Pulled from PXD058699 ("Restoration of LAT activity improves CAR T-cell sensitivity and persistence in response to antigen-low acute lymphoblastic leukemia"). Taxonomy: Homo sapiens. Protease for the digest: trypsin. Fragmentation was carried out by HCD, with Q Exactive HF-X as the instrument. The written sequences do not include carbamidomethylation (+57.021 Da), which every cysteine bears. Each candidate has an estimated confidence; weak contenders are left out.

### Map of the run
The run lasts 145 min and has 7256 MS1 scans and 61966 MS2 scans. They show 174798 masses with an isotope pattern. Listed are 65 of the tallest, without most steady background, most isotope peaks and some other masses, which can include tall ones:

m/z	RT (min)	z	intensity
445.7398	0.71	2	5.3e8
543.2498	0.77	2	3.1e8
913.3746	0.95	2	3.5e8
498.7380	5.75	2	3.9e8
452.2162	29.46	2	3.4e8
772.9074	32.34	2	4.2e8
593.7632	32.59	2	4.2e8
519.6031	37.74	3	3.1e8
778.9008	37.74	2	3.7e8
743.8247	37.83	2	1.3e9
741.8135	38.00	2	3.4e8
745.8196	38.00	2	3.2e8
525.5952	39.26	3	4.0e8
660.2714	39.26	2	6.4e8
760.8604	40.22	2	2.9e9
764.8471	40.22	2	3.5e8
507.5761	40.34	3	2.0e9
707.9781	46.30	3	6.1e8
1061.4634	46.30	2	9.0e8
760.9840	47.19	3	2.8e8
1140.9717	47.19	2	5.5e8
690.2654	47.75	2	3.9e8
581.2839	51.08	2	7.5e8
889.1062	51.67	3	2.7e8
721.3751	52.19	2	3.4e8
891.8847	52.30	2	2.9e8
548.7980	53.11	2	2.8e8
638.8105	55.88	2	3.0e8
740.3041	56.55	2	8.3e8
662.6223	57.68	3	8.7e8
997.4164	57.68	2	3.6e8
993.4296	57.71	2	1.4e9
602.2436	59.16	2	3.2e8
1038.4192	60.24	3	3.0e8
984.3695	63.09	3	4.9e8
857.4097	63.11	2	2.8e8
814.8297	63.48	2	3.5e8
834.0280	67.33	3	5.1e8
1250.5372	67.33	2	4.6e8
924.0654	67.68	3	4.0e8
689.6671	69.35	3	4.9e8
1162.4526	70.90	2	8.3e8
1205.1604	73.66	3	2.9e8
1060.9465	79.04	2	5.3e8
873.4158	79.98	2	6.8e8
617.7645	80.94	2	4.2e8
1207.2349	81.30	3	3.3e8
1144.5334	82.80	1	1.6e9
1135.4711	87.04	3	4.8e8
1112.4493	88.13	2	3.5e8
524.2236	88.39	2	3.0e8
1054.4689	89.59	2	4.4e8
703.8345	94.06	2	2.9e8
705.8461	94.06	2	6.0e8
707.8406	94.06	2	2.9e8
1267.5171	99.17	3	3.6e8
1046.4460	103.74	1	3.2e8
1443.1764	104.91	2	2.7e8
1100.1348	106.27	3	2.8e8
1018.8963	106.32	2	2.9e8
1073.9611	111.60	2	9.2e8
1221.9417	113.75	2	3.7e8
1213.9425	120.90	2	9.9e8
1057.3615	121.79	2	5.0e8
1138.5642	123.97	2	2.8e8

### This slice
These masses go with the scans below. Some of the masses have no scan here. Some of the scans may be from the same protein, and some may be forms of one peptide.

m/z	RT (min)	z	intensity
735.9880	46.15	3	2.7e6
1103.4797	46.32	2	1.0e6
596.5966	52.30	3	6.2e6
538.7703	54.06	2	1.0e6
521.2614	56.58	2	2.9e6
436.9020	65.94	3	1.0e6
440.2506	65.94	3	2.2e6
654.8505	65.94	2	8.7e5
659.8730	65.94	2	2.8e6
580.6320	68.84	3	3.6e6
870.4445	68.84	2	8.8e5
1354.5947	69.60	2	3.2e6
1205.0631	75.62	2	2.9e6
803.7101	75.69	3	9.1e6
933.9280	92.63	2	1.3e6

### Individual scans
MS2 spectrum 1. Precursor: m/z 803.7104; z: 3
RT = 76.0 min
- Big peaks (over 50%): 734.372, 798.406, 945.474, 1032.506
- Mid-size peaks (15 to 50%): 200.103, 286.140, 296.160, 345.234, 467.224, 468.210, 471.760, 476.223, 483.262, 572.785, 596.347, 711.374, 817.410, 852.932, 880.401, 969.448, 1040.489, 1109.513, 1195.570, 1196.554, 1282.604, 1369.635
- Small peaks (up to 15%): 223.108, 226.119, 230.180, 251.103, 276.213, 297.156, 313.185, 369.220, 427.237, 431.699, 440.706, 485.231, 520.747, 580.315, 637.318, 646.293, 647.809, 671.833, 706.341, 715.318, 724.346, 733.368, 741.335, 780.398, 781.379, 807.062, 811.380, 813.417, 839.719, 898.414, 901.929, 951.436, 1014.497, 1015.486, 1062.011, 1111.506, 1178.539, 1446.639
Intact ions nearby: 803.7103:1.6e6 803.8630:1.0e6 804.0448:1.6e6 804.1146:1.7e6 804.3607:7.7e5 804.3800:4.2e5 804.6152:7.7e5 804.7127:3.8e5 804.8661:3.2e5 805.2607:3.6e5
Call: R(+6.02)LS(+79.97)PPSSSAASSYSFSDLNSTR(+6.02) (0.99)
Peaks accounted for: 223.11 -> internal-SY-CO | 251.10 -> internal-SY | 276.21 -> b2 | 345.23 -> b3-H3PO4 | 369.22 -> y3 | 440.71 -> b8-H2O^2+ | 471.76 -> b10-H3PO4^2+ | 476.22 -> b9-H2O^2+ | 483.26 -> y4 | 485.23 -> b9^2+ | 520.75 -> b10^2+ | 596.35 -> y5 | 637.32 -> b5 | 706.34 -> b6-H2O | 711.37 -> y6 | 724.35 -> b6 | 780.40 -> y7-H2O | 781.38 -> y7-NH3 | 798.41 -> y7 | 811.38 -> b7 | 880.40 -> b8-H2O | 898.41 -> b8 | 945.47 -> y8 | 951.44 -> b9-H2O | 969.45 -> b9 | 1014.50 -> y9-H2O | 1015.49 -> y9-NH3 | 1032.51 -> y9 | 1040.49 -> b10 | 1109.51 -> b11-H2O | 1178.54 -> y10-NH3 | 1195.57 -> y10 | 1282.60 -> y11 | 1369.64 -> y12 | 1446.64 -> b14-H2O

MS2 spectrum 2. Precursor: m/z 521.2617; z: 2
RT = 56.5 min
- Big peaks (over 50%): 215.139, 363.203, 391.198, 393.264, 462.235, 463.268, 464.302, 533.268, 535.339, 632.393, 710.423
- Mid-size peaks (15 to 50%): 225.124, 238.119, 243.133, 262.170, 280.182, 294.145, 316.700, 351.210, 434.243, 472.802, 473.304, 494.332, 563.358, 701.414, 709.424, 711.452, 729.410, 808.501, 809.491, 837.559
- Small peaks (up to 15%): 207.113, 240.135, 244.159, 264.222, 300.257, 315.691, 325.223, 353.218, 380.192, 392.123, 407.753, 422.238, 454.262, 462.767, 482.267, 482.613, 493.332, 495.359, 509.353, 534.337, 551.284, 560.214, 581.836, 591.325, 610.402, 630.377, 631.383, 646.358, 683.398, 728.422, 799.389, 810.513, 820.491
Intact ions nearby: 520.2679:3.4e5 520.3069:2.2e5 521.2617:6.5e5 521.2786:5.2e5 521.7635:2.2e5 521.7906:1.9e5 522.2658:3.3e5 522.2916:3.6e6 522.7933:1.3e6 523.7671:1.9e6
Call: ELS(+79.97)PAALEK(+4.03) (0.99)
Peaks accounted for: 215.14 -> a2 | 225.12 -> b2-H2O | 240.14 -> internal-PAA | 243.13 -> b2 | 262.17 -> y2-H2O | 280.18 -> y2 | 316.70 -> y6^2+ | 351.21 -> y7-H3PO4^2+ | 353.22 -> internal-PAAL | 391.20 -> y7-H2O^2+ | 392.12 -> b3-H2O | 393.26 -> y3 | 407.75 -> y8-H3PO4^2+ | 464.30 -> y4 | 535.34 -> y5 | 551.28 -> b6-H3PO4 | 560.21 -> b5-H2O | 632.39 -> y6 | 701.41 -> y7-H3PO4 | 799.39 -> y7

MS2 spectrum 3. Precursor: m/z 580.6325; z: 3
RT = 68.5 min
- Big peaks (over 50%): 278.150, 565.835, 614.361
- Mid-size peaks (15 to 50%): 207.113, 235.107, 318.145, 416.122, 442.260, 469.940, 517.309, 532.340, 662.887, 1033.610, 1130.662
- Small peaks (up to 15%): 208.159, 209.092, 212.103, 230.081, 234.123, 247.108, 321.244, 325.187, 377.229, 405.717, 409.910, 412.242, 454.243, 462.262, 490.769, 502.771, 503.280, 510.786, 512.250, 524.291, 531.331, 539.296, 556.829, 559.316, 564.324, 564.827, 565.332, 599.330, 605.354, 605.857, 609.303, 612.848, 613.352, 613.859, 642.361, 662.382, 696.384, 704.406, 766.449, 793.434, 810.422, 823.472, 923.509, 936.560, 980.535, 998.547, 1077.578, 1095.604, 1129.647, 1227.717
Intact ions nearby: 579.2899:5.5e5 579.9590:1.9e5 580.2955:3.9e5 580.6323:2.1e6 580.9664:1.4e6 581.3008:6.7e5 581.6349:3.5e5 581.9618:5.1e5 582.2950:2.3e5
Call: AYT(+79.97)PPPPLGPHPNLGK(+4.03) (0.99)
Peaks accounted for: 207.11 -> a2 | 208.16 -> y2 | 212.10 -> internal-PN | 235.11 -> b2 | 318.15 -> b3-H3PO4 | 321.24 -> y3 | 325.19 -> internal-PNL | 412.24 -> y8^2+ | 416.12 -> b3 | 442.26 -> y13^3+ | 512.25 -> b5-H3PO4 | 517.31 -> y10^2+ | 532.34 -> y5 | 565.84 -> y11^2+ | 599.33 -> internal-PPLGPH | 609.30 -> b6-H3PO4 | 614.36 -> y12^2+ | 662.89 -> y13^2+ | 704.41 -> y14-H3PO4^2+ | 766.45 -> y7 | 823.47 -> y8 | 936.56 -> y9 | 1033.61 -> y10 | 1130.66 -> y11 | 1227.72 -> y12

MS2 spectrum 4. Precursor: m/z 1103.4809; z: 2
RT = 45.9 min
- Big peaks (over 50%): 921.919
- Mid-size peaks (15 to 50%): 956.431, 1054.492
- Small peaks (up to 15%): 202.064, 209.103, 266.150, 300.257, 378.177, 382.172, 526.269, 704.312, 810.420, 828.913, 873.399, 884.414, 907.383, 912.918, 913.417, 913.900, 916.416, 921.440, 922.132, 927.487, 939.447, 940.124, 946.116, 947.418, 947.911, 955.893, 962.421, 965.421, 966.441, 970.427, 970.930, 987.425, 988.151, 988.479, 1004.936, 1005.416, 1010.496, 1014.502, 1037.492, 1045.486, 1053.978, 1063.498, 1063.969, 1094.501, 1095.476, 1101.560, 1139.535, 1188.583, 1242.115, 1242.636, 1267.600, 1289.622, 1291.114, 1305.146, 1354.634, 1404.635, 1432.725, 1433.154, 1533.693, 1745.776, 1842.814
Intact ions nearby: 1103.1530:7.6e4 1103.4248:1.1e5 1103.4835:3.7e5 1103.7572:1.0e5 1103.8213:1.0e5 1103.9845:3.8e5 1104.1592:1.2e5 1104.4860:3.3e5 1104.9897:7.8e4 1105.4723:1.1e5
Call: VPS(+79.97)PPDEHQEAENAVSSGNR(+6.02) (0.99)
Peaks accounted for: 266.15 -> b3-H3PO4 | 526.27 -> y5 | 704.31 -> b7-H3PO4 | 810.42 -> y8 | 873.40 -> y16^2+ | 912.92 -> y17-H2O^2+ | 913.42 -> y17-NH3^2+ | 921.44 -> y9-H2O | 921.92 -> y17^2+ | 939.45 -> y9 | 956.43 -> y18-H3PO4^2+ | 1005.42 -> y18^2+ | 1010.50 -> y10 | 1054.49 -> precursor-H3PO4^2+ | 1139.54 -> y11 | 1267.60 -> y12 | 1404.64 -> y13 | 1533.69 -> y14 | 1745.78 -> y16 | 1842.81 -> y17

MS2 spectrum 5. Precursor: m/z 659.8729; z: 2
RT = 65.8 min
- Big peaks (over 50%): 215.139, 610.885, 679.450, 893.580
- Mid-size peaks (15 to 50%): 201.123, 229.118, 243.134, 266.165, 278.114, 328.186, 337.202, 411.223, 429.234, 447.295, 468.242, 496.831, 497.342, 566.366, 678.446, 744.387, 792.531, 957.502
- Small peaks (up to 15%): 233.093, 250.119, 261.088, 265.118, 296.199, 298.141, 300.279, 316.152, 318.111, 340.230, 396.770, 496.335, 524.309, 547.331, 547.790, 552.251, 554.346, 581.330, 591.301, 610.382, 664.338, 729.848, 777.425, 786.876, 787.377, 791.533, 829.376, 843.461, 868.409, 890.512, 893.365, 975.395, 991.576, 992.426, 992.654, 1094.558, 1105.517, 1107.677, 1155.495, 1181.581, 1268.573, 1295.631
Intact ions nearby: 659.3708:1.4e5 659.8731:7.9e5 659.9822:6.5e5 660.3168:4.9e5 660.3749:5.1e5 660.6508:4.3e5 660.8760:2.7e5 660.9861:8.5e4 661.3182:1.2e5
Call: LDVTILS(+79.97)PSR(+6.02)K(+4.03) (0.99)
Peaks accounted for: 201.12 -> a2 | 215.14 -> internal-TI | 229.12 -> b2 | 298.14 -> internal-DVT-H2O | 316.15 -> internal-DVT | 328.19 -> b3 | 340.23 -> y6-H3PO4^2+ | 396.77 -> y7-H3PO4^2+ | 411.22 -> b4-H2O | 429.23 -> b4 | 447.30 -> y8-H3PO4^2+ | 496.83 -> y9-H3PO4^2+ | 497.34 -> y4 | 524.31 -> b5-H2O | 554.35 -> y10-H3PO4^2+ | 566.37 -> y5-H3PO4 | 610.89 -> precursor-H3PO4^2+ | 664.34 -> y5 | 679.45 -> y6-H3PO4 | 777.43 -> y6 | 792.53 -> y7-H3PO4 | 890.51 -> y7 | 893.58 -> y8-H3PO4 | 992.65 -> y9-H3PO4 | 1107.68 -> y10-H3PO4

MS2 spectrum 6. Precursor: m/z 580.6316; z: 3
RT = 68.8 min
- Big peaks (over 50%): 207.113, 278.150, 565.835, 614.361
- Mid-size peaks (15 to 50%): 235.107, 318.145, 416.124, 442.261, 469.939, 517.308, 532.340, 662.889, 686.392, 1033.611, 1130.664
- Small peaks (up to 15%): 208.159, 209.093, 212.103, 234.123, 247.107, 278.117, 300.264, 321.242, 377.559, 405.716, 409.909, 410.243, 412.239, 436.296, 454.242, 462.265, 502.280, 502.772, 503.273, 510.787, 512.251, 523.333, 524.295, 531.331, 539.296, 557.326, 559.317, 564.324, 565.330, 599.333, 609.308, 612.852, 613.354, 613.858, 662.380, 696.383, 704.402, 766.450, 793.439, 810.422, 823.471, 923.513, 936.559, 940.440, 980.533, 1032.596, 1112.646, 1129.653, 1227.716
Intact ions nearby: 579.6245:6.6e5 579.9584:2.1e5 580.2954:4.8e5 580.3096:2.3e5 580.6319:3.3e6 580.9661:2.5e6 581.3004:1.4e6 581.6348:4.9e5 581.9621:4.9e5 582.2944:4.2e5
The same precursor as scan 3 and at about the same time. Recurring here: that scan's y10, y10^2+, y11, y11^2+, y12, y12^2+, y13^2+ and y13^3+.
Call: AYT(+79.97)PPPPLGPHPNLGK(+4.03) (0.99)
Peaks accounted for: 207.11 -> a2 | 208.16 -> y2 | 212.10 -> internal-PN | 235.11 -> b2 | 318.15 -> b3-H3PO4 | 321.24 -> y3 | 412.24 -> y8^2+ | 416.12 -> b3 | 442.26 -> y13^3+ | 502.28 -> internal-PLGPH | 512.25 -> b5-H3PO4 | 517.31 -> y10^2+ | 532.34 -> y5 | 557.33 -> y11-NH3^2+ | 565.84 -> y11^2+ | 599.33 -> internal-PPLGPH | 609.31 -> b6-H3PO4 | 614.36 -> y12^2+ | 662.89 -> y13^2+ | 704.40 -> y14-H3PO4^2+ | 766.45 -> y7 | 823.47 -> y8 | 936.56 -> y9 | 1033.61 -> y10 | 1130.66 -> y11 | 1227.72 -> y12

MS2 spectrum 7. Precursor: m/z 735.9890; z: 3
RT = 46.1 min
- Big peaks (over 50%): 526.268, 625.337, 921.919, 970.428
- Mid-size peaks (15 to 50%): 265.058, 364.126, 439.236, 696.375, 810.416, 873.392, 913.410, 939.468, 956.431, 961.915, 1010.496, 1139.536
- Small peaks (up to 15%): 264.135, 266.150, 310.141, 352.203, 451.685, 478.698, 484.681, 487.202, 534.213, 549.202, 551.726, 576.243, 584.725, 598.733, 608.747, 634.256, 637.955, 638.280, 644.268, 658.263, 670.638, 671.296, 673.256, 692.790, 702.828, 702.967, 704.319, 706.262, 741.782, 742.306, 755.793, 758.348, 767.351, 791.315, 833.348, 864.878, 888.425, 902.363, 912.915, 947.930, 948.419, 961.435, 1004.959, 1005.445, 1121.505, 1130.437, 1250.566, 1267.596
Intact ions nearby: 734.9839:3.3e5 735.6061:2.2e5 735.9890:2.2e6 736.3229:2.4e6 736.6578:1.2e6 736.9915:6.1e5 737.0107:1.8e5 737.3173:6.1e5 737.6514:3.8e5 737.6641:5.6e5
The same neutral mass as scan 4, at another charge and at about the same time. Shared peaks include scan 4's y5, y8, y9, y10, y11, y12, y16^2+ and y17^2+.
Call: VPS(+79.97)PPDEHQEAENAVSSGNR(+6.02) (0.99)
Peaks accounted for: 265.06 -> internal-PS(+79.97) | 266.15 -> b3-H3PO4 | 310.14 -> internal-PPD | 352.20 -> y3 | 364.13 -> b3 | 439.24 -> y4 | 526.27 -> y5 | 534.21 -> b9^2+ | 576.24 -> internal-PPDEH | 598.73 -> b10^2+ | 625.34 -> y6 | 634.26 -> b11^2+ | 673.26 -> b6 | 696.38 -> y7 | 702.83 -> y13^2+ | 702.97 -> y19^3+ | 704.32 -> b7-H3PO4 | 755.79 -> b13^2+ | 758.35 -> y14-H2O^2+ | 767.35 -> y14^2+ | 791.32 -> b14^2+ | 810.42 -> y8 | 864.88 -> y16-NH3^2+ | 873.39 -> y16^2+ | 912.92 -> y17-H2O^2+ | 913.41 -> y17-NH3^2+ | 921.92 -> y17^2+ | 939.47 -> y9 | 956.43 -> y18-H3PO4^2+ | 1004.96 -> y19-H3PO4^2+ | 1010.50 -> y10 | 1139.54 -> y11 | 1250.57 -> y12-NH3 | 1267.60 -> y12

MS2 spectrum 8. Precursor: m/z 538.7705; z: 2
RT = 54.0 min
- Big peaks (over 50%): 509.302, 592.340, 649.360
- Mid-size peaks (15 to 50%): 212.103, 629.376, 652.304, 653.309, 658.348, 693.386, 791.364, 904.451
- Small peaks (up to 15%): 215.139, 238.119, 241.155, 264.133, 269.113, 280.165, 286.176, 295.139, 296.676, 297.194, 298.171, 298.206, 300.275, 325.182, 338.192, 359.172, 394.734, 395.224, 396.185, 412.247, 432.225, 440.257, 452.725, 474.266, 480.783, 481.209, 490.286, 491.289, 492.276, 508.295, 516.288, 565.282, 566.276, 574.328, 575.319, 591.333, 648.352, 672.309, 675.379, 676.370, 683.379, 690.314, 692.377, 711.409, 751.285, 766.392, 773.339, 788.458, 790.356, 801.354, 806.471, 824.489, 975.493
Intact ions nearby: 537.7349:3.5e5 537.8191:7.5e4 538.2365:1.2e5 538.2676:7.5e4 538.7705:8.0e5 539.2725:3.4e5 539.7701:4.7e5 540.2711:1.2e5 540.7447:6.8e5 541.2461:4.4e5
Call: TAITT(+79.97)PNFK(+4.03) (0.99)
Peaks accounted for: 212.10 -> internal-PN | 215.14 -> internal-IT | 286.18 -> b3 | 296.68 -> y5-H3PO4^2+ | 298.21 -> y2 | 359.17 -> internal-PNF | 395.22 -> y3-NH3 | 396.19 -> y6^2+ | 412.25 -> y3 | 452.73 -> y7^2+ | 491.29 -> y4-H2O | 492.28 -> y4-NH3 | 509.30 -> y4 | 592.34 -> y5-H3PO4 | 672.31 -> y5-H2O | 690.31 -> y5 | 693.39 -> y6-H3PO4 | 791.36 -> y6 | 806.47 -> y7-H3PO4 | 904.45 -> y7 | 975.49 -> y8

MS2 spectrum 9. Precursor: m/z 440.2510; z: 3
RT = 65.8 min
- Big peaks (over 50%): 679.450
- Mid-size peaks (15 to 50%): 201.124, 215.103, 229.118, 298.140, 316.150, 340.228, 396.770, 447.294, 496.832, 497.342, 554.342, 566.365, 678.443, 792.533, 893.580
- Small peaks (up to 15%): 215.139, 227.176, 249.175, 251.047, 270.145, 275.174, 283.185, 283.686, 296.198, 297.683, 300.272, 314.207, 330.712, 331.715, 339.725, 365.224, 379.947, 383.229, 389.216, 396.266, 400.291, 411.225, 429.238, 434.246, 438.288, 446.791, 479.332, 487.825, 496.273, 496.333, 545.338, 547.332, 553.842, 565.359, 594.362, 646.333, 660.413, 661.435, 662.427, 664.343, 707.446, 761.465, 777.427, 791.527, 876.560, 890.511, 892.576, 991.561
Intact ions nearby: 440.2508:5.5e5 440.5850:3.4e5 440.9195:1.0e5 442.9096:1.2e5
Same neutral mass as scan 5, in a different charge state and at about the same time. Recurring here: scan 5's b2, b4, y4, y5, y6 and y7.
Call: LDVTILS(+79.97)PSR(+6.02)K(+4.03) (0.99)
Peaks accounted for: 201.12 -> a2 | 215.10 -> internal-DV | 215.14 -> internal-TI | 227.18 -> internal-IL | 229.12 -> b2 | 249.18 -> y4^2+ | 283.69 -> y5-H3PO4^2+ | 296.20 -> internal-VTI-H2O | 298.14 -> internal-DVT-H2O | 314.21 -> internal-VTI | 316.15 -> internal-DVT | 340.23 -> y6-H3PO4^2+ | 389.22 -> y6^2+ | 396.77 -> y7-H3PO4^2+ | 400.29 -> y3 | 411.23 -> b4-H2O | 429.24 -> b4 | 434.25 -> precursor-H2O^3+ | 447.29 -> y8-H3PO4^2+ | 479.33 -> y4-H2O | 496.83 -> y9-H3PO4^2+ | 497.34 -> y4 | 554.34 -> y10-H3PO4^2+ | 566.37 -> y5-H3PO4 | 646.33 -> y5-H2O | 664.34 -> y5 | 679.45 -> y6-H3PO4 | 777.43 -> y6 | 792.53 -> y7-H3PO4 | 890.51 -> y7 | 893.58 -> y8-H3PO4 | 991.56 -> y8

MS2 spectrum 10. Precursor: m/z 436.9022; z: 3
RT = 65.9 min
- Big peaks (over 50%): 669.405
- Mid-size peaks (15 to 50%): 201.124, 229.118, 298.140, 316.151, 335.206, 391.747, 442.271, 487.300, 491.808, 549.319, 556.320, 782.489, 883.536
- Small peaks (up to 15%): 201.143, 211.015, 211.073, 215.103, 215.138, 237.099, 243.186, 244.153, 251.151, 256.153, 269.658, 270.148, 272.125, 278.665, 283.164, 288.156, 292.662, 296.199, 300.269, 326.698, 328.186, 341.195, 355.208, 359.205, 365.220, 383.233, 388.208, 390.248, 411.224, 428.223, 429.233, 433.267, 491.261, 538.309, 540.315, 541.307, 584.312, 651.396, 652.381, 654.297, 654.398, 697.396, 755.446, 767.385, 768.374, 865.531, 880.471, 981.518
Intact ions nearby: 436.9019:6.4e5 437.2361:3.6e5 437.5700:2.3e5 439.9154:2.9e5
Compared with scan 9, this peptide measures about 10.05 Da lighter. Shared peaks include that scan's b2 and b4. Moved by the same mass, divided by the ion's charge: that scan's y3 to 390.25, y4 to 487.30, y4^2+ to 244.15, y5 to 654.30, y6 to 767.39.
Call: LDVTILS(+79.97)PSRK (0.99)
Peaks accounted for: 201.12 -> a2 | 215.10 -> internal-DV | 215.14 -> internal-TI | 229.12 -> b2 | 244.15 -> y4^2+ | 278.67 -> y5-H3PO4^2+ | 298.14 -> internal-DVT-H2O | 316.15 -> internal-DVT | 328.19 -> b3 | 335.21 -> y6-H3PO4^2+ | 341.20 -> internal-PSR | 390.25 -> y3 | 391.75 -> y7-H3PO4^2+ | 411.22 -> b4-H2O | 429.23 -> b4 | 442.27 -> y8-H3PO4^2+ | 487.30 -> y4 | 491.26 -> y8^2+ | 491.81 -> y9-H3PO4^2+ | 549.32 -> y10-H3PO4^2+ | 556.32 -> y5-H3PO4 | 654.30 -> y5 | 669.41 -> y6-H3PO4 | 767.39 -> y6 | 782.49 -> y7-H3PO4 | 880.47 -> y7 | 883.54 -> y8-H3PO4 | 981.52 -> y8

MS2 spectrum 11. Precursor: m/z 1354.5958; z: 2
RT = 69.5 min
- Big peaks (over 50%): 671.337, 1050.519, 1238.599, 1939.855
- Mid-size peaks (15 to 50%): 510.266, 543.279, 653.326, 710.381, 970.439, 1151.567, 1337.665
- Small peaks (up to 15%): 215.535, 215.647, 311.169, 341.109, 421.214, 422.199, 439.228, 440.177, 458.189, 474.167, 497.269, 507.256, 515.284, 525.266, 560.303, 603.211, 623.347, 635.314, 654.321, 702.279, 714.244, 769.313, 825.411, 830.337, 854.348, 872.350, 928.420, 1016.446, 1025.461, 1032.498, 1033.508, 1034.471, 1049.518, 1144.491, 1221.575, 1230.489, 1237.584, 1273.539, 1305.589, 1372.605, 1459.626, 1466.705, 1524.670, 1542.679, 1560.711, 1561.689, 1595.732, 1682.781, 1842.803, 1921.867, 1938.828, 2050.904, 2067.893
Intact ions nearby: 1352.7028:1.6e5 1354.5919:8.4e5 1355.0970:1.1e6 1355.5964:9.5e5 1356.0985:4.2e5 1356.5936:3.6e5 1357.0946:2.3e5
Call: ISSSS(+79.97)VQPCSEEVSTPQDSLAQCK(+4.03) (0.35); ISSS(+79.97)SVQPCSEEVSTPQDSLAQCK(+4.03) (0.30); IS(+79.97)SSSVQPCSEEVSTPQDSLAQCK(+4.03) (0.20); ISS(+79.97)SSVQPCSEEVSTPQDSLAQCK(+4.03) (0.15)
Fragments explained for the first candidate: 311.17 -> y2 | 421.21 -> y3-H2O | 422.20 -> y3-NH3 | 439.23 -> y3 | 474.17 -> internal-PCSE | 510.27 -> y4 | 543.28 -> b6-H3PO4 | 603.21 -> internal-PCSEE | 623.35 -> y5 | 671.34 -> b7-H3PO4 | 702.28 -> internal-PCSEEV | 710.38 -> y6 | 769.31 -> b7 | 825.41 -> y7 | 928.42 -> b9-H3PO4 | 970.44 -> y17^2+ | 1025.46 -> y18-H2O^2+ | 1032.50 -> y9-H2O | 1033.51 -> y9-H2O 13C | 1034.47 -> y18^2+ | 1050.52 -> y9 | 1144.49 -> b11-H3PO4 | 1151.57 -> y10 | 1221.58 -> y11-NH3 | 1238.60 -> y11 | 1273.54 -> b12-H3PO4 | 1305.59 -> precursor-H3PO4^2+ | 1337.67 -> y12 | 1372.61 -> b13-H3PO4 | 1459.63 -> b14-H3PO4 | 1466.71 -> y13 | 1682.78 -> y15 | 1842.80 -> y16 | 1921.87 -> y17-H2O | 1939.86 -> y17 | 2050.90 -> y18-NH3

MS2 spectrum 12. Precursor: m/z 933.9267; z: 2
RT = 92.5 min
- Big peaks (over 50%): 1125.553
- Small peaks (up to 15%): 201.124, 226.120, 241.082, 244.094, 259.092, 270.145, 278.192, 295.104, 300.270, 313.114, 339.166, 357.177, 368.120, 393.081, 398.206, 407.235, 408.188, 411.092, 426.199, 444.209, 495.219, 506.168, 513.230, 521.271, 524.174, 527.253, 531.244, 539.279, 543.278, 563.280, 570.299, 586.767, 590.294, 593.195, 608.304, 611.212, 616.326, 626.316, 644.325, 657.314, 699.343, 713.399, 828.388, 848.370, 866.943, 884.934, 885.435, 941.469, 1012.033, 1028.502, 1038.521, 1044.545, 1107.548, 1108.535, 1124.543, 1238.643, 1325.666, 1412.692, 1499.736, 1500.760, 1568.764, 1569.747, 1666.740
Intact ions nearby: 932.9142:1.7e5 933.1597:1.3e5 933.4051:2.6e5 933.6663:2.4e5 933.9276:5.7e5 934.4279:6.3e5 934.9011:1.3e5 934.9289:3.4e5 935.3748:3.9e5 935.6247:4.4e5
Call: TVS(+79.97)SSSLPSLEEYEPR(+6.02) (0.98)
Peaks accounted for: 201.12 -> b2 | 241.08 -> internal-EE-H2O | 259.09 -> internal-EE | 270.15 -> b3-H3PO4 | 278.19 -> y2 | 357.18 -> b4-H3PO4 | 368.12 -> b3 | 407.24 -> y3 | 444.21 -> b5-H3PO4 | 524.17 -> b5-H2O | 531.24 -> b6-H3PO4 | 563.28 -> y9^2+ | 570.30 -> y4 | 611.21 -> b6-H2O | 644.33 -> b7-H3PO4 | 699.34 -> y5 | 828.39 -> y6 | 884.93 -> precursor-H3PO4^2+ | 885.44 -> precursor-H3PO4^2+ 13C | 941.47 -> y7 | 1028.50 -> y8 | 1107.55 -> y9-H2O | 1108.54 -> y9-NH3 | 1125.55 -> y9 | 1238.64 -> y10 | 1325.67 -> y11 | 1412.69 -> y12 | 1499.74 -> y13 | 1568.76 -> y14-H3PO4 | 1666.74 -> y14

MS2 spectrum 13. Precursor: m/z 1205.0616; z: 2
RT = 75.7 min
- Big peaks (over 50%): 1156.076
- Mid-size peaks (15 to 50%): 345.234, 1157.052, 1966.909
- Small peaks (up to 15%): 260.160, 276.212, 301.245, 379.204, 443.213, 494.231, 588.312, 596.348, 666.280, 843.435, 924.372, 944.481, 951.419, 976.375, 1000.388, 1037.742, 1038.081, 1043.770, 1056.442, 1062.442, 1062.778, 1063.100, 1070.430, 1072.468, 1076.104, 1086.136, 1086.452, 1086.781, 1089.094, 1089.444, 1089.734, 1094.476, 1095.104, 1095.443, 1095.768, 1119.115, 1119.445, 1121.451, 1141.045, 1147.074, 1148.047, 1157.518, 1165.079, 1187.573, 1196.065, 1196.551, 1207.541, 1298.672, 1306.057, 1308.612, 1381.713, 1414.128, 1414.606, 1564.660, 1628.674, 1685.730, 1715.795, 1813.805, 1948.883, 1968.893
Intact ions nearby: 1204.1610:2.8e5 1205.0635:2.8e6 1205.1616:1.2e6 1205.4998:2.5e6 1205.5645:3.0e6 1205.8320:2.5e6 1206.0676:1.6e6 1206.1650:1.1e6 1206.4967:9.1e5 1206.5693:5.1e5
Call: R(+6.02)LS(+79.97)PPSSSAASSYSFSDLNSTR(+6.02) (0.45); another sequence or form (0.55)
Peaks accounted for: 276.21 -> b2 | 345.23 -> b3-H3PO4 | 443.21 -> b3 | 596.35 -> y5 | 1156.08 -> precursor-H3PO4^2+ | 1196.07 -> precursor-H2O^2+ | 1196.55 -> precursor-NH3^2+ | 1715.80 -> b17-H3PO4 | 1813.81 -> b17 | 1948.88 -> y19-H2O | 1966.91 -> y19

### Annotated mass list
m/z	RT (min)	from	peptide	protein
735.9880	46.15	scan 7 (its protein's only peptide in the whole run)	VPS(+79.97)PPDEHQEAENAVSSGNR(+6.02)	NUSAP1 (rests on one peptide)
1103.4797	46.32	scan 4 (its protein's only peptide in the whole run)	VPS(+79.97)PPDEHQEAENAVSSGNR(+6.02)	NUSAP1 (rests on one peptide)
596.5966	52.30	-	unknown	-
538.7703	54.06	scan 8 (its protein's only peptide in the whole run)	TAITT(+79.97)PNFK(+4.03)	NUSAP1 (rests on one peptide)
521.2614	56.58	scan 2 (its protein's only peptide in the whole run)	ELS(+79.97)PAALEK(+4.03)	SURF6 (rests on one peptide)
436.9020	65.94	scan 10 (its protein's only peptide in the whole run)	LDVTILS(+79.97)PSRK	FLNB (rests on one peptide)
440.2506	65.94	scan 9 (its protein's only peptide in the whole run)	LDVTILS(+79.97)PSR(+6.02)K(+4.03)	FLNB (rests on one peptide)
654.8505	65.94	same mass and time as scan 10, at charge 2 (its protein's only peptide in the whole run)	LDVTILS(+79.97)PSRK	FLNB (rests on one peptide)
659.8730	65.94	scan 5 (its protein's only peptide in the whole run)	LDVTILS(+79.97)PSR(+6.02)K(+4.03)	FLNB (rests on one peptide)
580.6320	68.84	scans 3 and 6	AYT(+79.97)PPPPLGPHPNLGK(+4.03)	HELZ
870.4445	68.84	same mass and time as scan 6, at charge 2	AYT(+79.97)PPPPLGPHPNLGK(+4.03)	HELZ
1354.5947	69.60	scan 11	ISSSS(+79.97)VQPCSEEVSTPQDSLAQCK(+4.03) (site uncertain)	HELZ
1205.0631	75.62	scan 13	R(+6.02)LS(+79.97)PPSSSAASSYSFSDLNSTR(+6.02) (only a guess)	EMD, if the peptide is right
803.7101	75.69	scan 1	R(+6.02)LS(+79.97)PPSSSAASSYSFSDLNSTR(+6.02)	EMD
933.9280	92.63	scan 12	TVS(+79.97)SSSLPSLEEYEPR(+6.02)	HELZ

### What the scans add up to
- Scans 3, 6, 11 and 12: 3 peptides of Probable helicase with zinc finger domain (HELZ, P42694). These scans cover residues 1161-1176, 1736-1751 and 1762-1785 of its 1942 residues.
- Scans 4, 7 and 8: 2 peptides of Nucleolar and spindle-associated protein 1 (NUSAP1, Q9BXS6). These scans cover residues 133-152 and 178-186 of its 441 residues.